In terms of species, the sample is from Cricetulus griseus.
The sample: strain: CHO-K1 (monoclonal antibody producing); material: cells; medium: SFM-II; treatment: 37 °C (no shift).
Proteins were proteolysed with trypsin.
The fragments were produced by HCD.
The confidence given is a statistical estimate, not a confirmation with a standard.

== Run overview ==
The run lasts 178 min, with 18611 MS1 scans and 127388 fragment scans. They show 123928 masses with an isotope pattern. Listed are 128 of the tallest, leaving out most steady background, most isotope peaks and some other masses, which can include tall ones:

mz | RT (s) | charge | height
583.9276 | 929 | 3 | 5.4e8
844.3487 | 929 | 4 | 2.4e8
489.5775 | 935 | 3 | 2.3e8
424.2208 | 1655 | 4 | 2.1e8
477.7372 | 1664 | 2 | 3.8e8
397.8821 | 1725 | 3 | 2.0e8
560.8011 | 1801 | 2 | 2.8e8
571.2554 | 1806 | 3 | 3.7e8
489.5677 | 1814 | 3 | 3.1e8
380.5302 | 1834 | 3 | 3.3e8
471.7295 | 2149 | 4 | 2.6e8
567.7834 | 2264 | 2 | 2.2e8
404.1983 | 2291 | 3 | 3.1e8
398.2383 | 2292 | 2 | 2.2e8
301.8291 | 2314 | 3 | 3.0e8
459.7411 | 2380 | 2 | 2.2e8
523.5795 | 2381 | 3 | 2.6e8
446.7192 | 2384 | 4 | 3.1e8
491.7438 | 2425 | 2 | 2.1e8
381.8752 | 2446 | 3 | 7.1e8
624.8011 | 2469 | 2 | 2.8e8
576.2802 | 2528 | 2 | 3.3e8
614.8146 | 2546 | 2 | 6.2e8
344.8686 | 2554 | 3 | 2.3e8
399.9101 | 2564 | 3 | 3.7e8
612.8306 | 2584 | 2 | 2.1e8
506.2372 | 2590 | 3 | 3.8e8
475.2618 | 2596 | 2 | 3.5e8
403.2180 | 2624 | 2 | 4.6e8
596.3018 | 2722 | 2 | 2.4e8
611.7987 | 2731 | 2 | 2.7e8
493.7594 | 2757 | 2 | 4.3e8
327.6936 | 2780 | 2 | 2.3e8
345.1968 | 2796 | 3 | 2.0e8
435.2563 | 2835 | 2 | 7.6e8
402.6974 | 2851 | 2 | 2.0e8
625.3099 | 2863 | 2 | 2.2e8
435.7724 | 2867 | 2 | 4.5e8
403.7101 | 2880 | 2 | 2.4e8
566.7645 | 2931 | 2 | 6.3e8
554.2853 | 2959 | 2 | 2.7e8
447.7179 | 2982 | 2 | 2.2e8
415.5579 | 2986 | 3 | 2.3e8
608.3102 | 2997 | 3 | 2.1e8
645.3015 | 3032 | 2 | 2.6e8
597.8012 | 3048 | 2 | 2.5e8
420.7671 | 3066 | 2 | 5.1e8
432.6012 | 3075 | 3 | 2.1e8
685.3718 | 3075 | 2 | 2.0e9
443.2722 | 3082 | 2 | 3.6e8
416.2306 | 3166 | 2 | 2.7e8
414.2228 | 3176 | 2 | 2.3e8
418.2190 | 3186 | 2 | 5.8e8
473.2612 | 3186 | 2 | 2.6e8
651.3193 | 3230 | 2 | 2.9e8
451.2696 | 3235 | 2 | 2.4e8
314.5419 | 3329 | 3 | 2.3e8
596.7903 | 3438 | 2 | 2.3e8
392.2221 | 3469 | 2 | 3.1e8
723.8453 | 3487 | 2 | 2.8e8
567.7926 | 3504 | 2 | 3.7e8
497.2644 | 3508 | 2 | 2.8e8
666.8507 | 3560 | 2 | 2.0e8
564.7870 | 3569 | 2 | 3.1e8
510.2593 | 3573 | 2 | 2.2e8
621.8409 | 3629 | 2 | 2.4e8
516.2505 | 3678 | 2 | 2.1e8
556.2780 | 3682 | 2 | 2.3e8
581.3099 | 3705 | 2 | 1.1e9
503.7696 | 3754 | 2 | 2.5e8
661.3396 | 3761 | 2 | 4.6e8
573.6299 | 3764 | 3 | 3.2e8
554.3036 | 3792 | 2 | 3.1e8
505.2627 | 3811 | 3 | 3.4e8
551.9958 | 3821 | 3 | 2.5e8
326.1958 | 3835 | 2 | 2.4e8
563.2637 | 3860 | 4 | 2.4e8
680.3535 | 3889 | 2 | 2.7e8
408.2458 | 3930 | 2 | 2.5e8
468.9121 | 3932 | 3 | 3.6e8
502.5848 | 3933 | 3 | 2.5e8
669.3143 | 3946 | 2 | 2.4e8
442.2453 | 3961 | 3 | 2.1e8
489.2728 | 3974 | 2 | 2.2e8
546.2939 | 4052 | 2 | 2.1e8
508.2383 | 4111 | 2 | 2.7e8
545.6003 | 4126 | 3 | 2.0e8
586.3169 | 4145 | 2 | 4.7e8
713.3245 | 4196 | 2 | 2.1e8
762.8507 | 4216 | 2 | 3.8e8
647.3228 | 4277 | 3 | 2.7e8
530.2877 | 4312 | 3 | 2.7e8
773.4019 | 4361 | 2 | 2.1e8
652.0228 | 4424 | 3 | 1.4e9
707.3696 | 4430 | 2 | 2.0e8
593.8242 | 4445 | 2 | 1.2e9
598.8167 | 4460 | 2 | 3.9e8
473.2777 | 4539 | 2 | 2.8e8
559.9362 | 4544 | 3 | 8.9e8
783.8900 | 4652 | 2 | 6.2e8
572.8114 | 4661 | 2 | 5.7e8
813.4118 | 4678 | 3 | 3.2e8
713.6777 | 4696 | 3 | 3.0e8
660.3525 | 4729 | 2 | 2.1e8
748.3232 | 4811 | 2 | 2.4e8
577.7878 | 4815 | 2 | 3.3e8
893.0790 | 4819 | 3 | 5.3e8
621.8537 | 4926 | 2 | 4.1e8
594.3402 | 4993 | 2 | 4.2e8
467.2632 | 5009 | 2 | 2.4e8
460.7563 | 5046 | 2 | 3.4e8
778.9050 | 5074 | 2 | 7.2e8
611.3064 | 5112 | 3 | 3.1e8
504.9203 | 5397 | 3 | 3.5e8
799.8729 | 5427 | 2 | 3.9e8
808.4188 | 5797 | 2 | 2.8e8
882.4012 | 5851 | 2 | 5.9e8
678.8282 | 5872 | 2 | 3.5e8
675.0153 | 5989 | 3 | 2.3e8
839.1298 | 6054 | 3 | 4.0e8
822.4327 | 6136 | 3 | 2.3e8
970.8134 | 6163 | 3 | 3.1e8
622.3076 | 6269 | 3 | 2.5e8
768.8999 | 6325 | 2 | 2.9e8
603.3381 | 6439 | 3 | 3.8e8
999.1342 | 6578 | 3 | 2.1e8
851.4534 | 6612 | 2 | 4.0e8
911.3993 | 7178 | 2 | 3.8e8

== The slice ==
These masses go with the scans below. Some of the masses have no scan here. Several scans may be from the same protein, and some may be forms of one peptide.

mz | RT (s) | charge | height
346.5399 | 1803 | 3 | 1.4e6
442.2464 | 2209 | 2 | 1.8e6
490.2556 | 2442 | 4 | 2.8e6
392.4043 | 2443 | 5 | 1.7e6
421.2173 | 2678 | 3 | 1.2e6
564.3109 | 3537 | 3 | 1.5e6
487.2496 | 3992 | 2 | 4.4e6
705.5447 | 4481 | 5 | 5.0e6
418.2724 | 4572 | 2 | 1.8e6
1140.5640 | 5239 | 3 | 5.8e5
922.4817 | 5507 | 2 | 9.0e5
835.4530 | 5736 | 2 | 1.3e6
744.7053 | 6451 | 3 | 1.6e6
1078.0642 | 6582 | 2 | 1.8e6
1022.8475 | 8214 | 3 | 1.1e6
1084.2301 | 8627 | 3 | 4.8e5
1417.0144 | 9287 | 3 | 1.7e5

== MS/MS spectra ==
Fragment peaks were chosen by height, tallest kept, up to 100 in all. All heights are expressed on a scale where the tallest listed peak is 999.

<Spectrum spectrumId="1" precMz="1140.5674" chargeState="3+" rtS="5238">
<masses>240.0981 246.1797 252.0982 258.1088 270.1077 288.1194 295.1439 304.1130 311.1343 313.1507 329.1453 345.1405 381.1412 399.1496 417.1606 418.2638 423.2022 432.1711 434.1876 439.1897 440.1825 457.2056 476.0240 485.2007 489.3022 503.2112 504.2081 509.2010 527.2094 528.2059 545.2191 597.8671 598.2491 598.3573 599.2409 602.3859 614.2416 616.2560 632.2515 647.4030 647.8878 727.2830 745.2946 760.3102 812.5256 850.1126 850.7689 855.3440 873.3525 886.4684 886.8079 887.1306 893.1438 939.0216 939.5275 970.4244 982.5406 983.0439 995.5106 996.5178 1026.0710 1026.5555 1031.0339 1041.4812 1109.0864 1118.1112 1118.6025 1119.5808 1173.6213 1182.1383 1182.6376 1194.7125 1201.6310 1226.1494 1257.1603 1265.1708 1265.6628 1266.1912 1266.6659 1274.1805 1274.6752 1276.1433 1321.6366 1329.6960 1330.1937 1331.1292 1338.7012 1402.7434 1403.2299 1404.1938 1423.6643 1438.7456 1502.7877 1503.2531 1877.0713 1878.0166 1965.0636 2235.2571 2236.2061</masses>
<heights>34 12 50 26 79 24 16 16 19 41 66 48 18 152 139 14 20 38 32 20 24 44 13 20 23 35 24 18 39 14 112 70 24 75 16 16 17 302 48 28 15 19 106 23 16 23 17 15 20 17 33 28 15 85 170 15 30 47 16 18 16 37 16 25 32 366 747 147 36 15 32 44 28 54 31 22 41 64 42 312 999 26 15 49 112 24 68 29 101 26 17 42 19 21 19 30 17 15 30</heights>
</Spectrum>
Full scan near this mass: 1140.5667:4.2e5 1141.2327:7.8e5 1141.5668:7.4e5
Interpretation: [Acetyl]-ASSEQAEQPSQPSSSPGSENVVPREPLIATAVK (99%)
Ion assignments: 246.18 y_2, 270.11 b_3-H2O, 288.12 b_3, 304.11 int. SSE, 311.13 int. EQA-H2O, 313.15 int. QPS, 329.15 int. EQA, 345.14 int. SEQ, 399.15 b_4-H2O, 417.16 b_4, 418.26 y_4, 432.17 int. SSEQ, 457.21 int. QAEQ, 485.20 int. PGSEN, 489.30 y_5, 527.21 b_5-H2O, 545.22 b_5, 597.87 y_11(2+), 598.25 b_6-H2O, 599.24 b_6-NH3, 602.39 y_6, 616.26 b_6, 647.40 y_12(2+), 727.28 b_7-H2O, 745.29 b_7, 812.53 y_8, 855.34 b_8-H2O, 873.35 b_8, 939.02 y_18(2+), 939.53 y_18(2+) M+1, 970.42 b_9, 982.54 y_19(2+), 983.04 y_19(2+) M+1, 1026.07 y_20(2+), 1109.09 y_22-H2O(2+), 1118.11 y_22(2+), 1173.62 y_23-NH3(2+), 1182.14 y_23(2+), 1182.64 y_23(2+) M+1, 1194.71 y_11, 1265.17 y_25-H2O(2+), 1265.66 y_25-NH3(2+), 1274.18 y_25(2+), 1329.70 y_26-NH3(2+), 1330.19 y_26-NH3(2+) M+1, 1402.74 y_27(2+), 1877.07 y_18

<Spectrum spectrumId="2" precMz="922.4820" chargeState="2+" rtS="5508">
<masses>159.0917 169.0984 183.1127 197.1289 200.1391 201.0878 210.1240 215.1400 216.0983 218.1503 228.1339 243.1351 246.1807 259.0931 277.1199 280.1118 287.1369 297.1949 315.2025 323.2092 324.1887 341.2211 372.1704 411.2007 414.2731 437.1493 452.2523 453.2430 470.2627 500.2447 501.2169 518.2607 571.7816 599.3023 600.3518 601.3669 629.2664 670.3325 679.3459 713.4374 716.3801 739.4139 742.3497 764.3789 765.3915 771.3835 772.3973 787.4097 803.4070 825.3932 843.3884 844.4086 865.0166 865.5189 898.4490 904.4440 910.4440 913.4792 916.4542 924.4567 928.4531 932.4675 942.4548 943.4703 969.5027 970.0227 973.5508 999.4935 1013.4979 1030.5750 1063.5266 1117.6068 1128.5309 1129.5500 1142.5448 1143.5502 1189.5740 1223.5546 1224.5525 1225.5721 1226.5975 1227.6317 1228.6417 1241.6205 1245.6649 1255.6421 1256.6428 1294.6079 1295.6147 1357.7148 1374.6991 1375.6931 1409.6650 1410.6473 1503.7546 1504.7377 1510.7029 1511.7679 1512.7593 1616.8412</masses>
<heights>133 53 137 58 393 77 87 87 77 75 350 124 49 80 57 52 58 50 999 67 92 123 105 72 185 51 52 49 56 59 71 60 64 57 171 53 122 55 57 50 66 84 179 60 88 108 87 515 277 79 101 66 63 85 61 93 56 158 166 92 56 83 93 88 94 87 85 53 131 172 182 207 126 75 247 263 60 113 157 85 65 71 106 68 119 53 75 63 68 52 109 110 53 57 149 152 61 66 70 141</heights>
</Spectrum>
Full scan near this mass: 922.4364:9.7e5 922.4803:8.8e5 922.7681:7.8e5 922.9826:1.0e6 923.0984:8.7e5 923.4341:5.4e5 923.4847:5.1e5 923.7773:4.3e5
Interpretation: QVIEEQSGPYIWVPAK (99%)
Ion assignments: 159.09 W immonium, 200.14 a_2, 210.12 b_2-H2O, 218.15 y_2, 228.13 b_2, 297.19 y_3-H2O, 315.20 y_3, 323.21 b_3-H2O, 324.19 b_3-NH3, 341.22 b_3, 414.27 y_4, 452.25 b_4-H2O, 470.26 b_4, 599.30 b_5, 600.35 y_5, 679.35 y_12-NH3(2+), 713.44 y_6, 913.48 parent-H2O(2+), 973.55 y_8, 1030.58 y_9, 1117.61 y_10, 1226.60 b_11-H2O, 1228.64 y_11-NH3, 1245.66 y_11, 1374.70 y_12, 1375.69 y_12 M+1, 1503.75 y_13, 1511.77 b_13-H2O, 1512.76 b_13-NH3, 1616.84 y_14
Probable second peptide in the scan: AYHEQLTVAEITNAC[Carbamidomethyl]FEPANQMVK, charge 3, m/z 922.10; its peaks: 246.18 y_2, 372.17 b_3, 629.27 b_5, 742.35 b_6, 787.41 y_7, 916.45 y_8, 1063.53 y_9, 1142.54 b_10, 1223.55 y_10, 1255.64 b_11

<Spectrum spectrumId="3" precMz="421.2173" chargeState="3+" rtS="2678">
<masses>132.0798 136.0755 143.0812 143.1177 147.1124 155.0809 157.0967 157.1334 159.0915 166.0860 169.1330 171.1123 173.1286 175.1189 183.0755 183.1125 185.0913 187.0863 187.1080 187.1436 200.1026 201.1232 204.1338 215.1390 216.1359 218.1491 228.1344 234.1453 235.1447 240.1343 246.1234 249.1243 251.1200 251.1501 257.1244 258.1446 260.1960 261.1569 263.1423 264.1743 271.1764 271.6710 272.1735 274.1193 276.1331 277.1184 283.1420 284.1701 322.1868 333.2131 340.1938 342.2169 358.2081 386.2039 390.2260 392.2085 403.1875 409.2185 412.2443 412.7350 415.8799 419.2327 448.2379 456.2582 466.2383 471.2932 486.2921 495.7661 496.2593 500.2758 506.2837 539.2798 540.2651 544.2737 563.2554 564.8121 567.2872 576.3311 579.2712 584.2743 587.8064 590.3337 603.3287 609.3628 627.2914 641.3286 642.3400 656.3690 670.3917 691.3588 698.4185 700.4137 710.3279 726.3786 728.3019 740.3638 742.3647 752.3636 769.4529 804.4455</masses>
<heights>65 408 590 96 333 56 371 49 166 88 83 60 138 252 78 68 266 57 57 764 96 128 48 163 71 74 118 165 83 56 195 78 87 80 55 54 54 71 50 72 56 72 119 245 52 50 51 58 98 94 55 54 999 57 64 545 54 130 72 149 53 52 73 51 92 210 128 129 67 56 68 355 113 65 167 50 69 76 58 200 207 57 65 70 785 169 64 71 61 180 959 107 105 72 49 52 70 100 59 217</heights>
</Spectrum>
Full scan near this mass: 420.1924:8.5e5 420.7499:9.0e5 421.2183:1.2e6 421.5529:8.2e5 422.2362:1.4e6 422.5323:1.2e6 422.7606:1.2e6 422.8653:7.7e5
Interpretation: SPSWIDKDVSK (99%)
Ion assignments: 147.11 y_1, 157.10 a_2, 159.09 W immonium, 185.09 b_2, 216.14 y_2-H2O, 234.15 y_2, 333.21 y_3, 392.21 y_10(3+), 448.24 y_4, 495.77 y_8(2+), 539.28 y_9(2+), 576.33 y_5, 587.81 y_10(2+), 691.36 y_6, 804.45 y_7

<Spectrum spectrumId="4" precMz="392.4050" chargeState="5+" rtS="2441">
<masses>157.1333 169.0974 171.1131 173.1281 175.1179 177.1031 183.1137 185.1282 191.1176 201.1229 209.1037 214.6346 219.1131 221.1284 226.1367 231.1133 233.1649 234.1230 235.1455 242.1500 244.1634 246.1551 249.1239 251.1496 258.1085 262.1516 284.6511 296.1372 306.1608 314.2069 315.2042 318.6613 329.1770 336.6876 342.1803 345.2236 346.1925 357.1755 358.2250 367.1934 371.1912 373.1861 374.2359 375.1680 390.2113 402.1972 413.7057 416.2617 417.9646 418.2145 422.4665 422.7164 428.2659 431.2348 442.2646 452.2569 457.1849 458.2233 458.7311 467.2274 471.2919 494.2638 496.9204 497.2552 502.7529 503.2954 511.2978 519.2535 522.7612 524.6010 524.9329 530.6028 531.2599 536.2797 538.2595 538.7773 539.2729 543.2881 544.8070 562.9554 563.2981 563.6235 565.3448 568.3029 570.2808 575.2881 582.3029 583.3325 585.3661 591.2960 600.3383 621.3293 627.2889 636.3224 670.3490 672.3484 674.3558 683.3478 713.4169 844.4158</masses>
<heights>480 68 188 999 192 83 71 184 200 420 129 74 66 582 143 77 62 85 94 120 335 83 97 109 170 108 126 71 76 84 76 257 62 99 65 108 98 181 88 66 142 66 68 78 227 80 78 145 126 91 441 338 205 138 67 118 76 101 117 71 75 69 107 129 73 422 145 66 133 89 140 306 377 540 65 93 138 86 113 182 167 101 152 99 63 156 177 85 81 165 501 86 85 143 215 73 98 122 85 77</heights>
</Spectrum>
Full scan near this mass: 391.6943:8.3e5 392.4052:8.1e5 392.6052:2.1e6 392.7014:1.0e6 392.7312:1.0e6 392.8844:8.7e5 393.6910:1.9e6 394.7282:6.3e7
Interpretation: SIAPTGHLHTVEFHQQR (99%)
Ion assignments: 173.13 a_2, 175.12 y_1, 183.11 b_2-H2O, 201.12 b_2, 244.16 a_3, 284.65 y_4(2+), 296.14 int. TGH, 413.71 y_6-H2O(2+), 431.23 y_3, 452.26 b_5-H2O, 467.23 int. HTVE, 496.92 y_12(3+), 497.26 y_12(3+) M+1, 522.76 y_8(2+), 530.60 y_13(3+), 562.96 y_14(3+), 568.30 y_4, 591.30 y_9(2+), 844.42 y_6

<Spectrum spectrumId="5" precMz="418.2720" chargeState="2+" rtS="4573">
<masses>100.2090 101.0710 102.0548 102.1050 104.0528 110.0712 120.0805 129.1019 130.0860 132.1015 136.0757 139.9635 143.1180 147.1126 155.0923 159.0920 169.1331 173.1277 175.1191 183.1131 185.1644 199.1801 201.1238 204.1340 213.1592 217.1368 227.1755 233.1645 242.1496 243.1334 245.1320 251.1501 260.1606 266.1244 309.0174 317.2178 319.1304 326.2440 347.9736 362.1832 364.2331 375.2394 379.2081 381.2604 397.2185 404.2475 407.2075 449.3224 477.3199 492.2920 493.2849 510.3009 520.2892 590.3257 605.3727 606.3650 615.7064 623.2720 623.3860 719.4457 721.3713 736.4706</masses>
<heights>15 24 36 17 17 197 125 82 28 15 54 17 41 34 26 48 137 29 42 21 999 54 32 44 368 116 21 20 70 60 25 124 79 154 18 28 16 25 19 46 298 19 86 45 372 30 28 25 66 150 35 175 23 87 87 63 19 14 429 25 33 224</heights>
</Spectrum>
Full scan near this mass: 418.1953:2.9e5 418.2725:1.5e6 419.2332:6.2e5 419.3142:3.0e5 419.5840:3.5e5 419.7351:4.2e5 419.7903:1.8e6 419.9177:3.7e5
Interpretation: VLLLHQL (50%); else VILIHQI (50%)
The sequence fits with Ile and with Leu.
Ion assignments (top candidate): 101.07 Q immonium, 110.07 H immonium, 132.10 y_1, 185.16 a_2, 199.18 int. LL-CO, 213.16 b_2, 227.18 int. LL, 242.15 y_2-H2O, 243.13 y_2-NH3, 251.15 int. LH, 260.16 y_2, 266.12 int. HQ, 326.24 b_3, 364.23 int. LLH, 379.21 y_3-H2O, 397.22 y_3, 477.32 int. LLLH, 492.29 y_4-H2O, 510.30 y_4, 606.37 y_5-NH3, 623.39 y_5, 719.45 y_6-NH3, 736.47 y_6

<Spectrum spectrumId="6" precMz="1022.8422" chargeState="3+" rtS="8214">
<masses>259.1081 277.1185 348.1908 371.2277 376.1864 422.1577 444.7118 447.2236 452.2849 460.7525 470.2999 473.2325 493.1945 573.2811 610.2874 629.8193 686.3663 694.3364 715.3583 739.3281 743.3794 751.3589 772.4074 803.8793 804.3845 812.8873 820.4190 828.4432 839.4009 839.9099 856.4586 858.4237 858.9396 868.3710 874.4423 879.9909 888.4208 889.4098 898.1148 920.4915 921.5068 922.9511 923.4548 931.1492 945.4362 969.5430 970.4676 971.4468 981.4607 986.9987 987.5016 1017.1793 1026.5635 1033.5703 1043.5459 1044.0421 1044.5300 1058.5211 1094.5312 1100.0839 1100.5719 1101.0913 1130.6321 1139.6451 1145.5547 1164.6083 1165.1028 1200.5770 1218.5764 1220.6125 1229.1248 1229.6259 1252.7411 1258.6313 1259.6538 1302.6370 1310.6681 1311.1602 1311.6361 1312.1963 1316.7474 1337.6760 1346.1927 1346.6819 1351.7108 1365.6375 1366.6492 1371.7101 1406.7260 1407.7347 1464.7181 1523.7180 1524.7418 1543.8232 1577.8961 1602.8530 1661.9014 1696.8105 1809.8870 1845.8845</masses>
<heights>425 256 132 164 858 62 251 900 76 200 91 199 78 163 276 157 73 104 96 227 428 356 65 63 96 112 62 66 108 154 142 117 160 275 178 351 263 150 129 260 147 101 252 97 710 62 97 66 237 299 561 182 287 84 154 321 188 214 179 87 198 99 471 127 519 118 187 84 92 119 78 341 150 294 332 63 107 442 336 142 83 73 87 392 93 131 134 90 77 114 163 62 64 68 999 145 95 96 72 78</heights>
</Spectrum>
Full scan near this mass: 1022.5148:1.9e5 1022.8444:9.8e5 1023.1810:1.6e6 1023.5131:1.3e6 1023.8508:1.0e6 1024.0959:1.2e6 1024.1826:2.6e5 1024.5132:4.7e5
Interpretation: [Acetyl]-SFVAYEELIKEGDTAILSLGHGSMMAVR (99%)
Ion assignments: 259.11 b_2-H2O, 277.12 b_2, 348.19 a_3, 371.23 int. IKE, 376.19 b_3, 422.16 int. YEE, 444.71 y_8(2+), 447.22 b_4, 493.19 int. AYEE, 573.28 y_11(2+), 610.29 b_5, 629.82 y_12(2+), 686.37 y_13(2+), 694.34 y_6, 739.33 b_6, 751.36 y_7, 772.41 y_15(2+), 803.88 b_14-H2O(2+), 804.38 b_14-NH3(2+), 812.89 b_14(2+), 839.40 b_15-H2O(2+), 839.91 b_15-H2O(2+) M+1, 858.42 y_17(2+), 868.37 b_7, 888.42 y_8, 922.95 y_18(2+), 945.44 y_9, 981.46 b_8, 987.00 y_19(2+), 987.50 y_19(2+) M+1, 1017.18 parent-NH3(3+), 1043.55 y_20(2+), 1044.04 y_20(2+) M+1, 1058.52 y_10, 1094.53 b_9, 1100.08 y_21(2+), 1145.55 y_11, 1164.61 y_22(2+), 1165.10 y_22(2+) M+1, 1220.61 y_23-NH3(2+), 1229.12 y_23(2+), 1258.63 y_12, 1310.67 y_24(2+), 1337.68 y_25-NH3(2+), 1346.19 y_25(2+), 1371.71 y_13, 1523.72 b_13, 1543.82 y_15

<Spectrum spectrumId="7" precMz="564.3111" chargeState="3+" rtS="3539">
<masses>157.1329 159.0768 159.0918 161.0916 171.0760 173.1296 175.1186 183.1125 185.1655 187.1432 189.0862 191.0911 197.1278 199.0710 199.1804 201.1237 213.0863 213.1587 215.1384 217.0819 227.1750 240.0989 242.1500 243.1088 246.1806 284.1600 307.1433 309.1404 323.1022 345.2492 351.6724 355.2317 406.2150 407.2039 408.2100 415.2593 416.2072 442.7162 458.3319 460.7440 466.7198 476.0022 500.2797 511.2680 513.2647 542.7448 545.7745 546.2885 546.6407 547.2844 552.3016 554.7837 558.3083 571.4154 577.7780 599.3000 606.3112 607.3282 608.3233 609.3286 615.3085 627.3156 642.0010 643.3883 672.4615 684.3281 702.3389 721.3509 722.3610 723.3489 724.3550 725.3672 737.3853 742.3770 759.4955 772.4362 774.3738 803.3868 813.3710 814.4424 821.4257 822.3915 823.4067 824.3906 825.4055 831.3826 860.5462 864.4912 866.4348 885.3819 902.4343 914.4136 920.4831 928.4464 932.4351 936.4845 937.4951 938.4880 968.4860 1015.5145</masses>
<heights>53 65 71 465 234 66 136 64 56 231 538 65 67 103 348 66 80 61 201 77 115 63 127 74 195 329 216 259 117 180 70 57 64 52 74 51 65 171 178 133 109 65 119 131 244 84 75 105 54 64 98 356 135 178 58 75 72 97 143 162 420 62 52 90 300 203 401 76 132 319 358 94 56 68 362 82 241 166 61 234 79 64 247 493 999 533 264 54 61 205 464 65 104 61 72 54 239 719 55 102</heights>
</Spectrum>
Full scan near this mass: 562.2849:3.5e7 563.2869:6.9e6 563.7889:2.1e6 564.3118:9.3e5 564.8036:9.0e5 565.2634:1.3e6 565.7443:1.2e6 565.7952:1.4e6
Interpretation: IRTEDSETSTLIVVK (99%)
Ion assignments: 173.13 y_3(2+), 246.18 y_2, 345.25 y_3, 351.67 b_6(2+), 458.33 y_4, 466.72 b_8(2+), 500.28 b_4, 558.31 parent-H2O(3+), 571.42 y_5, 615.31 b_5, 672.46 y_6, 684.33 b_6-H2O, 702.34 b_6, 759.50 y_7, 803.39 a_7, 813.37 b_7-H2O, 831.38 b_7, 860.55 y_8, 914.41 b_8-H2O, 932.44 b_8

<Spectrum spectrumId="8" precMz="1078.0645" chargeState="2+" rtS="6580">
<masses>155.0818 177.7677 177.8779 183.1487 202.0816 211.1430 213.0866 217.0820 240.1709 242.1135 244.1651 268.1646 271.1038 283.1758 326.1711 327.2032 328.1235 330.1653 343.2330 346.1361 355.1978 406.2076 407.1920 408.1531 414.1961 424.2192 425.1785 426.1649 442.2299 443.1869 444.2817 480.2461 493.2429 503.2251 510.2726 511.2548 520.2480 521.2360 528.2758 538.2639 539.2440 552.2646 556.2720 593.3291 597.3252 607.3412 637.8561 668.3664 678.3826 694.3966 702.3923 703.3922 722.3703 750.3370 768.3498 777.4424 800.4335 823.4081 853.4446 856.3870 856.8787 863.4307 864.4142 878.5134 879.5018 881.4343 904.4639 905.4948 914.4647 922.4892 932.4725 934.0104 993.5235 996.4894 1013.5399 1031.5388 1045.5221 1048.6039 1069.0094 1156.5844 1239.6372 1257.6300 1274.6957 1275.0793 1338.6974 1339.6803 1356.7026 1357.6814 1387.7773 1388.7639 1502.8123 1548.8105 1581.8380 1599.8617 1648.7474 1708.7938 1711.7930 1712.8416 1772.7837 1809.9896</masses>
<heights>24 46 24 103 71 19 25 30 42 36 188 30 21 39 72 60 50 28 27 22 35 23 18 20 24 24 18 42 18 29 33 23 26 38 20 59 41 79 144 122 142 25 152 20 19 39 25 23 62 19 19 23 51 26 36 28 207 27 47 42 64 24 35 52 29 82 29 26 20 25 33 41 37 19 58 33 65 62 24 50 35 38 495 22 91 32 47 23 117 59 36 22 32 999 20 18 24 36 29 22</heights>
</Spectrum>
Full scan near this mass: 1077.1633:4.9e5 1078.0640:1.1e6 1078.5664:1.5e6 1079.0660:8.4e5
Interpretation: NSSGPIPDLPEGITVAYTVPK (99%)
Ion assignments: 155.08 int. GP, 183.15 int. PI-CO, 202.08 b_2, 211.14 int. PI, 213.09 int. PD, 242.11 int. SGP, 244.17 y_2, 268.16 int. GPI, 271.10 b_3-H2O, 326.17 int. IPD, 328.12 b_4-H2O, 343.23 y_3, 346.14 b_4, 355.20 int. SGPI, 425.18 b_5-H2O, 426.16 b_5-NH3, 443.19 b_5, 444.28 y_4, 528.28 a_6, 538.26 b_6-H2O, 539.24 b_6-NH3, 552.26 int. PDLPE, 556.27 b_6, 597.33 int. PEGITV, 607.34 y_5, 637.86 y_12(2+), 678.38 y_6, 694.40 y_13(2+), 750.34 b_8-H2O, 768.35 b_8, 777.44 y_7, 800.43 y_15(2+), 853.44 a_9, 863.43 b_9-H2O, 864.41 b_9-NH3, 881.43 b_9, 905.49 y_17(2+), 934.01 y_18(2+), 1048.60 y_10, 1274.70 y_12, 1387.78 y_13, 1502.81 y_14, 1581.84 y_15-H2O, 1599.86 y_15, 1809.99 y_17

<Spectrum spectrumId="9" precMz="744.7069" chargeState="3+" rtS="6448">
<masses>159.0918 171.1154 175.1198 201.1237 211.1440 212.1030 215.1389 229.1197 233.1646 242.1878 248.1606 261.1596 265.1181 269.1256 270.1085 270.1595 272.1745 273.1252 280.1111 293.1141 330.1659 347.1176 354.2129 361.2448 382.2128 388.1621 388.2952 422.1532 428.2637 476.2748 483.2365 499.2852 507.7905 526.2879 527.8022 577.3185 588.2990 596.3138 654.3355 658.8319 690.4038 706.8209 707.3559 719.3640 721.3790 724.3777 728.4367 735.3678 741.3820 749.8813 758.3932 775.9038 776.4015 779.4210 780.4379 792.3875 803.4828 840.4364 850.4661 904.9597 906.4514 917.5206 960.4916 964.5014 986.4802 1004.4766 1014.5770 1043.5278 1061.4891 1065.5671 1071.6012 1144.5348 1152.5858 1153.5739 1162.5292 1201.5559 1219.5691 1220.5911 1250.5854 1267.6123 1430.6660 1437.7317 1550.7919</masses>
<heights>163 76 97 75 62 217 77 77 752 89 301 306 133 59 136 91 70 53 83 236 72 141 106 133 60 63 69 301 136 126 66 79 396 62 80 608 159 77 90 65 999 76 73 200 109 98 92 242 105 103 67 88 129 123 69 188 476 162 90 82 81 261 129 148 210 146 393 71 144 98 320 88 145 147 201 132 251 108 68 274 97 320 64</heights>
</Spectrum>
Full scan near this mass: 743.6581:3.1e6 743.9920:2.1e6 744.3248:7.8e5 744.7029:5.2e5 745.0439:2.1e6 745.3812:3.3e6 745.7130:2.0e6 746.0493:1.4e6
Interpretation: FLYEELGLDSTNAFEDLKK (99%)
Ion assignments: 233.16 a_2, 261.16 b_2, 388.30 y_3, 422.15 int. YEE, 719.36 y_13(2+), 775.90 y_14(2+), 776.40 y_14(2+) M+1, 779.42 y_6, 840.44 y_15(2+), 850.47 y_7, 904.96 y_16(2+), 964.50 y_8, 986.48 y_17(2+), 1065.57 y_9, 1152.59 y_10, 1250.59 b_11-H2O, 1267.61 y_11, 1437.73 y_13, 1550.79 y_14
Probable second peptide in the scan: KIWC[Carbamidomethyl]FGPDGTGPNILTDITK, charge 3, m/z 745.05; its peaks: 242.19 b_2, 248.16 y_2, 361.24 y_3, 428.26 b_3, 476.27 y_4, 577.32 y_5, 588.30 b_4, 690.40 y_6, 735.37 b_5, 792.39 b_6, 803.48 y_7, 1014.58 y_9, 1061.49 b_9, 1071.60 y_10, 1162.53 b_10

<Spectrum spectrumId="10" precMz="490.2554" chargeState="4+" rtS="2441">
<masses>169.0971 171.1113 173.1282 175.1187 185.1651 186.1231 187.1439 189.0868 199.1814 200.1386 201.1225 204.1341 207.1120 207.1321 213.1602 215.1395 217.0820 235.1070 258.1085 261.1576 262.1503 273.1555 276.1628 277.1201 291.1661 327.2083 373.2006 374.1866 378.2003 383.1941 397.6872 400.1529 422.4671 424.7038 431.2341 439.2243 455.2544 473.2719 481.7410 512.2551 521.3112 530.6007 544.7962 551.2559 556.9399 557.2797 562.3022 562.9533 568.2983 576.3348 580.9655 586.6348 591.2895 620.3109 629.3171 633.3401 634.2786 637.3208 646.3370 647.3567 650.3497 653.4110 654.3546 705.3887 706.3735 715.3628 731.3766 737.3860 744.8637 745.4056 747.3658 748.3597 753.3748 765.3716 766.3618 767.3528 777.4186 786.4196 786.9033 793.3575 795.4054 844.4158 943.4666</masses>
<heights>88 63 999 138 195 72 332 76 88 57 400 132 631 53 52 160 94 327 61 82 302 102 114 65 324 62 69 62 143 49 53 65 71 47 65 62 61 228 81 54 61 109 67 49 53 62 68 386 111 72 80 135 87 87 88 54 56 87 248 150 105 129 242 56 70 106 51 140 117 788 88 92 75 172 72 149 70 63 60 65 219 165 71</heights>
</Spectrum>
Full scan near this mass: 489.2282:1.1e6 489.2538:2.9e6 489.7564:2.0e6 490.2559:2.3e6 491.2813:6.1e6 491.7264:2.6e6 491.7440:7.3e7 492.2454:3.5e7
Same neutral mass as scan 4, at another charge and at about the same time. Shared peaks include scan 4's b_2, y_1, y_3, y_4, y_6, y_9(2+), y_13(3+) and y_14(3+).
Interpretation: SIAPTGHLHTVEFHQQR (99%)
Ion assignments: 173.13 a_2, 175.12 y_1, 201.12 b_2, 422.47 y_14(4+), 431.23 y_3, 530.60 y_13(3+), 562.95 y_14(3+), 568.30 y_4, 586.63 y_15(3+), 591.29 y_9(2+), 646.34 b_7-H2O, 715.36 y_5, 744.86 y_12(2+), 777.42 b_8, 795.41 y_13(2+), 844.42 y_6, 943.47 y_7

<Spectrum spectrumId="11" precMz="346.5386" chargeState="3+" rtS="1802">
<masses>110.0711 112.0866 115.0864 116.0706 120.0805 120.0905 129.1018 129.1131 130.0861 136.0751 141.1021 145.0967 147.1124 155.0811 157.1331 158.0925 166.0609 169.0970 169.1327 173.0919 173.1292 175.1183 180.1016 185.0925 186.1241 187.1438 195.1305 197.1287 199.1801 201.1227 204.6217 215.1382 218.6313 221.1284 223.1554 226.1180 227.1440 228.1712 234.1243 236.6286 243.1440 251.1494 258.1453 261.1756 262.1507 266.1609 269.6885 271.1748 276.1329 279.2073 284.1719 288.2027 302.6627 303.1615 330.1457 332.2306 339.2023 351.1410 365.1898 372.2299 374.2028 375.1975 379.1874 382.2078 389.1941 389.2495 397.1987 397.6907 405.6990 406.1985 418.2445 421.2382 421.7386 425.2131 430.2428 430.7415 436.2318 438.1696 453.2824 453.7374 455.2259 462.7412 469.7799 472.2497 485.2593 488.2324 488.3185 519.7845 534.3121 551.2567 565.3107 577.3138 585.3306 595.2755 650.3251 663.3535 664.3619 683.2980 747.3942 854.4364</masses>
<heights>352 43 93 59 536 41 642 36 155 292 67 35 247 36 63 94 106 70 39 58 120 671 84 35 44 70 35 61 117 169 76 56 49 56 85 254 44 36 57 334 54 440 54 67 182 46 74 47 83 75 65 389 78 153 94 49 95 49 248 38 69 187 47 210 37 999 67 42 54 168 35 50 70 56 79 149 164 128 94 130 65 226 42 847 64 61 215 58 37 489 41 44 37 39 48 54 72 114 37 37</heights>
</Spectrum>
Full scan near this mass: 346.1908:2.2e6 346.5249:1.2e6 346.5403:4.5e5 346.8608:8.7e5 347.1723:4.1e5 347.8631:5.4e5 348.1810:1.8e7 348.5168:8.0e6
Interpretation: VKPQIPAER (90%)
Ion assignments: 112.09 R-NH3 immonium, 129.11 R immonium, 158.09 y_1-NH3, 175.12 y_1, 218.63 b_4-NH3(2+), 227.14 b_4(2+), 228.17 b_2, 236.63 y_4(2+), 375.20 y_3, 453.28 b_4, 455.23 y_4-NH3, 472.25 y_4, 585.33 y_5
Probable second peptide in the scan: IHNADVTLR, charge 3, m/z 346.86; its peaks: 251.15 b_2, 288.20 y_2, 365.19 b_3, 389.25 y_3, 436.23 b_4, 488.32 y_4, 551.26 b_5, 650.33 b_6

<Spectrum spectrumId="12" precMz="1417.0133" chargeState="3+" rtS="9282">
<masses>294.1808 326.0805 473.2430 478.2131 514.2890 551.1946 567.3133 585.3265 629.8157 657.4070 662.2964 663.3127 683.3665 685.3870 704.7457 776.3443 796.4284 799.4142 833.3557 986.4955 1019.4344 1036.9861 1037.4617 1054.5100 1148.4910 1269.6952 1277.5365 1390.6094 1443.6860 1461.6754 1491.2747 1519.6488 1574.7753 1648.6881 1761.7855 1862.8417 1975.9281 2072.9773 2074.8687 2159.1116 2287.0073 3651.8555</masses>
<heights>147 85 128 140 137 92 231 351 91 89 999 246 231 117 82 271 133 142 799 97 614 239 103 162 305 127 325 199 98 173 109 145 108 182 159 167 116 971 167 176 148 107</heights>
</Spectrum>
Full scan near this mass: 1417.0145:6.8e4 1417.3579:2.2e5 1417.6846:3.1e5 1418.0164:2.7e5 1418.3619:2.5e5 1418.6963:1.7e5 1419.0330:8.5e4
Interpretation: AVTLEAPFLDVLNTMMDTTLPLTLEELEEWGNPSSDEK (90%)
Ion assignments: 473.24 int. PFLD, 478.21 y_4, 514.29 b_5, 567.31 b_6-H2O, 585.33 b_6, 662.30 y_6, 683.37 int. PLTLEE, 776.34 y_7, 833.36 y_8, 1019.43 y_9, 1036.99 y_18(2+), 1148.49 y_10, 1269.70 b_12, 1277.54 y_11, 1390.61 y_12, 1519.65 y_13, 1648.69 y_14, 1761.79 y_15, 1862.84 y_16, 1975.93 y_17, 2072.98 y_18, 2159.11 b_20-H2O

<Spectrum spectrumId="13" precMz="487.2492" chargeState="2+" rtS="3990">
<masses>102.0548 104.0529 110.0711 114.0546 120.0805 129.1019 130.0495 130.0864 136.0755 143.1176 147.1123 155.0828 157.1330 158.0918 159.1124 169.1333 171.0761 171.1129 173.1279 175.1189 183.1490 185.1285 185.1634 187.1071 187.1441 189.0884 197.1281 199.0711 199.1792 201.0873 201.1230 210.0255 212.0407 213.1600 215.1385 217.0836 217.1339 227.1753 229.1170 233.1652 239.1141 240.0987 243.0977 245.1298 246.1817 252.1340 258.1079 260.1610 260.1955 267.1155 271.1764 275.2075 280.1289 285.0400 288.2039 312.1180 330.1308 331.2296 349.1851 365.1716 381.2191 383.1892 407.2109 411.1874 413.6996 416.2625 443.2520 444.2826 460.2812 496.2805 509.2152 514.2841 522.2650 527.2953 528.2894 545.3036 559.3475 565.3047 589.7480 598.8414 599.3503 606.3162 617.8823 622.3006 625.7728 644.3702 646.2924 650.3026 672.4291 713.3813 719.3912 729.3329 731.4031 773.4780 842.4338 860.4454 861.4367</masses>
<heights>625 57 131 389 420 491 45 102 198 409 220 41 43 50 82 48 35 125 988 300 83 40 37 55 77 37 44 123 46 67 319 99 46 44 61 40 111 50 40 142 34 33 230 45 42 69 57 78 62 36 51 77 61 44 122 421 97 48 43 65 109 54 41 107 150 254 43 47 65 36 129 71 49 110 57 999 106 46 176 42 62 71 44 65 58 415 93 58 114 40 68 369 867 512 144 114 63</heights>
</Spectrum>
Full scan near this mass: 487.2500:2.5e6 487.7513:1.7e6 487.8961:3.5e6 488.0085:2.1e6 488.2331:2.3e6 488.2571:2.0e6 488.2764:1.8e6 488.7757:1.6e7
Interpretation: [Acetyl]-AESVEQLR (99%)
Ion assignments: 102.05 E immonium, 114.05 b_1, 158.09 y_1-NH3, 175.12 y_1, 243.10 b_2, 271.18 y_2-NH3, 288.20 y_2, 312.12 b_3-H2O, 330.13 b_3, 411.19 b_4-H2O, 416.26 y_3, 527.30 y_4-H2O, 545.30 y_4, 644.37 y_5, 731.40 y_6, 842.43 y_7-H2O, 860.45 y_7

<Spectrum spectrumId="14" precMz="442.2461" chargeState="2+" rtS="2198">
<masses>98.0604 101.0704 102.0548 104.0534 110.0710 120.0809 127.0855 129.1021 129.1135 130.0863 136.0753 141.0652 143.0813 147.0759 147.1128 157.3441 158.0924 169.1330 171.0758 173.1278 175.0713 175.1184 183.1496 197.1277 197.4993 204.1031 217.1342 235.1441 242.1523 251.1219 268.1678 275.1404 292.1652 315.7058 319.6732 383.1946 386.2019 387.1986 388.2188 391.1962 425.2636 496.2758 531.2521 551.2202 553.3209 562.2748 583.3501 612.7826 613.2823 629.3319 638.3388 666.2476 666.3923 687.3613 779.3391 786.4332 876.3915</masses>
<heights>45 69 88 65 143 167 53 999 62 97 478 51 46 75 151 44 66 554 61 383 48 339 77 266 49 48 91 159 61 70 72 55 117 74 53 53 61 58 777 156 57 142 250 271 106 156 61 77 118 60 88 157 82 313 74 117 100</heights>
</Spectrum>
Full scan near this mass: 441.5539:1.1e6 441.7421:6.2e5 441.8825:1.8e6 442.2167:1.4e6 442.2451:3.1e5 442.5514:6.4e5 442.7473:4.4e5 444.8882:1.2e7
Interpretation: no peptide assigned

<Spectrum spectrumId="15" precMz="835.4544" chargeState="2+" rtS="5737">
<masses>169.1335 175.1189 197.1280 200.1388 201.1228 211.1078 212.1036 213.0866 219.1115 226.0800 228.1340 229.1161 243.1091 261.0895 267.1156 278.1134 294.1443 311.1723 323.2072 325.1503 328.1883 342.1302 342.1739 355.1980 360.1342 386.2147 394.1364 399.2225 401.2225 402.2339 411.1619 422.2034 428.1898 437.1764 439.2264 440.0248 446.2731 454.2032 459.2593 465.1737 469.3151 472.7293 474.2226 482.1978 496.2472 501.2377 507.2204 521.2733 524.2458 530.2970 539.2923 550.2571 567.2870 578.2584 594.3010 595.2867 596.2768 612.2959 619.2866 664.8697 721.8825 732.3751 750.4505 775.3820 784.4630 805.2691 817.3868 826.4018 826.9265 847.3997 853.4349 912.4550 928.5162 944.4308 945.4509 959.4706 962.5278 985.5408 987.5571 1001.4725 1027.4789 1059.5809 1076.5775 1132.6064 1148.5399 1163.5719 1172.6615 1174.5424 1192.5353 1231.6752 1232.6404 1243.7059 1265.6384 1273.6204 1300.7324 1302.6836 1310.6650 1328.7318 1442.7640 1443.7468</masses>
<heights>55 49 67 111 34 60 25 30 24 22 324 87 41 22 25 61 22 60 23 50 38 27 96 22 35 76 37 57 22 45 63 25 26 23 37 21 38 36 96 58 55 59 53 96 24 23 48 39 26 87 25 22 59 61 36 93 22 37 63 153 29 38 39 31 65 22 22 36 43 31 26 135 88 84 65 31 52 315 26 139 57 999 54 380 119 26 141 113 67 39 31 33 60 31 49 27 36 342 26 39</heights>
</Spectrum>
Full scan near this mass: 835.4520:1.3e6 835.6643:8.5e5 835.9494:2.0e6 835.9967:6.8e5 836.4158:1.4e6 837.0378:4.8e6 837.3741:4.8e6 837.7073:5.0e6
Interpretation: NLNPVFGGSGPALTGLR (99%)
Ion assignments: 175.12 y_1, 200.14 a_2, 211.11 b_2-NH3, 228.13 b_2, 311.17 int. NPV, 325.15 b_3-NH3, 342.17 b_3, 422.20 b_4-NH3, 439.23 b_4, 446.27 y_4, 521.27 b_5-NH3, 664.87 y_14(2+), 721.88 y_15(2+), 784.46 y_8, 826.93 parent-NH3(2+), 928.52 y_10, 985.54 y_11, 1132.61 y_12, 1231.68 y_13, 1328.73 y_14, 1442.76 y_15
Probable second peptide in the scan: AANNGALPPDLSYIVR, charge 2, m/z 835.95; its peaks: 428.19 b_5, 750.45 y_6, 962.53 y_8, 1059.58 y_9, 1172.66 y_10, 1243.71 y_11

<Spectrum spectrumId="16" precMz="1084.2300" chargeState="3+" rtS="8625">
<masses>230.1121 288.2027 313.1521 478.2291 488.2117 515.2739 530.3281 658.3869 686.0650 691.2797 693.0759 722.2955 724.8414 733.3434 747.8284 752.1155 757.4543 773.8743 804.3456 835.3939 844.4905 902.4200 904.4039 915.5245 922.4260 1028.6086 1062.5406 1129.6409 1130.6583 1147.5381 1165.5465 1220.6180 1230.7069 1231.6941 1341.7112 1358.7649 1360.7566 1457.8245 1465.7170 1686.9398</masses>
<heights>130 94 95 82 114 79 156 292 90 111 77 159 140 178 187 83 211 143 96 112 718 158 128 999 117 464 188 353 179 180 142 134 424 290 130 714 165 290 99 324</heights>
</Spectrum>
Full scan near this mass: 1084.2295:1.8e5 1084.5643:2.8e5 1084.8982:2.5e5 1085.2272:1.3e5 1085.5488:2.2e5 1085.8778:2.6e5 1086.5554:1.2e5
Interpretation: M[Oxidation]ASSLSELSGSVAQTVTQVQTTLASVQELLR (99%)
Ion assignments: 230.11 int. QT, 288.20 y_2, 488.21 b_5-H2O, 530.33 y_4, 658.39 y_5, 722.30 b_7, 757.45 y_6, 835.39 b_8, 844.49 y_7, 904.40 b_9-H2O, 915.52 y_8, 922.43 b_9, 1028.61 y_9, 1129.64 y_10, 1147.54 b_12-H2O, 1165.55 b_12, 1230.71 y_11, 1358.76 y_12, 1457.82 y_13, 1686.94 y_15

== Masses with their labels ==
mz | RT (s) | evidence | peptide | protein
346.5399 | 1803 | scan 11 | VKPQIPAER | Usp8
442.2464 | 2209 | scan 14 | unknown | -
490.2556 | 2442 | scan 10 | SIAPTGHLHTVEFHQQR | Trmt61a
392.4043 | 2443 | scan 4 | SIAPTGHLHTVEFHQQR | Trmt61a
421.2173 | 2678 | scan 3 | SPSWIDKDVSK | Pex3
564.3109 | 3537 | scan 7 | IRTEDSETSTLIVVK | Prepl
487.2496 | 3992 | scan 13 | [Acetyl]-AESVEQLR | Uba5
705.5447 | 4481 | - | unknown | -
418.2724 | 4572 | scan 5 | VLLLHQL (I or L uncertain) | Pp2d1
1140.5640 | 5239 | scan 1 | [Acetyl]-ASSEQAEQPSQPSSSPGSENVVPREPLIATAVK | Pex14
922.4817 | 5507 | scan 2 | QVIEEQSGPYIWVPAK | Dlg1
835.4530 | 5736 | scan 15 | NLNPVFGGSGPALTGLR | Usp8
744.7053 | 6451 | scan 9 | FLYEELGLDSTNAFEDLKK | Prepl
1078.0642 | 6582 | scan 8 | NSSGPIPDLPEGITVAYTVPK | Uba5
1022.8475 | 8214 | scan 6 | [Acetyl]-SFVAYEELIKEGDTAILSLGHGSMMAVR | Trmt61a
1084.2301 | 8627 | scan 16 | M[Oxidation]ASSLSELSGSVAQTVTQVQTTLASVQELLR | Pex14
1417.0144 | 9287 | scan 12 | AVTLEAPFLDVLNTMMDTTLPLTLEELEEWGNPSSDEK | Prepl

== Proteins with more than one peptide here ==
- Scans 1 and 16: 2 peptides of Peroxisomal membrane protein PEX14 (Pex14, A0A8C2N2E8). These scans cover residues 2-34 and 148-178 of its 378 residues.
- Scans 4, 6 and 10: 2 peptides of tRNA (adenine(58)-N(1))-methyltransferase catalytic subunit TRMT61A (Trmt61a, G3H378). These scans cover residues 2-29 and 124-140 of its 290 residues.
- Scans 7, 9 and 12: 3 peptides of Prolyl endopeptidase (Prepl, G3GV53). These scans cover residues 168-182, 572-609 and 699-717 of its 721 residues.
- Scans 8 and 13: 2 peptides of Ubiquitin-like modifier-activating enzyme 5 (Uba5, A0A8C2LQ16). These scans cover residues 2-9 and 351-371 of its 399 residues.
- Scans 11 and 15: 2 peptides of Ubiquitin carboxyl-terminal hydrolase 8 (Usp8, G3H049). These scans cover residues 659-667 and 721-737 of its 1075 residues.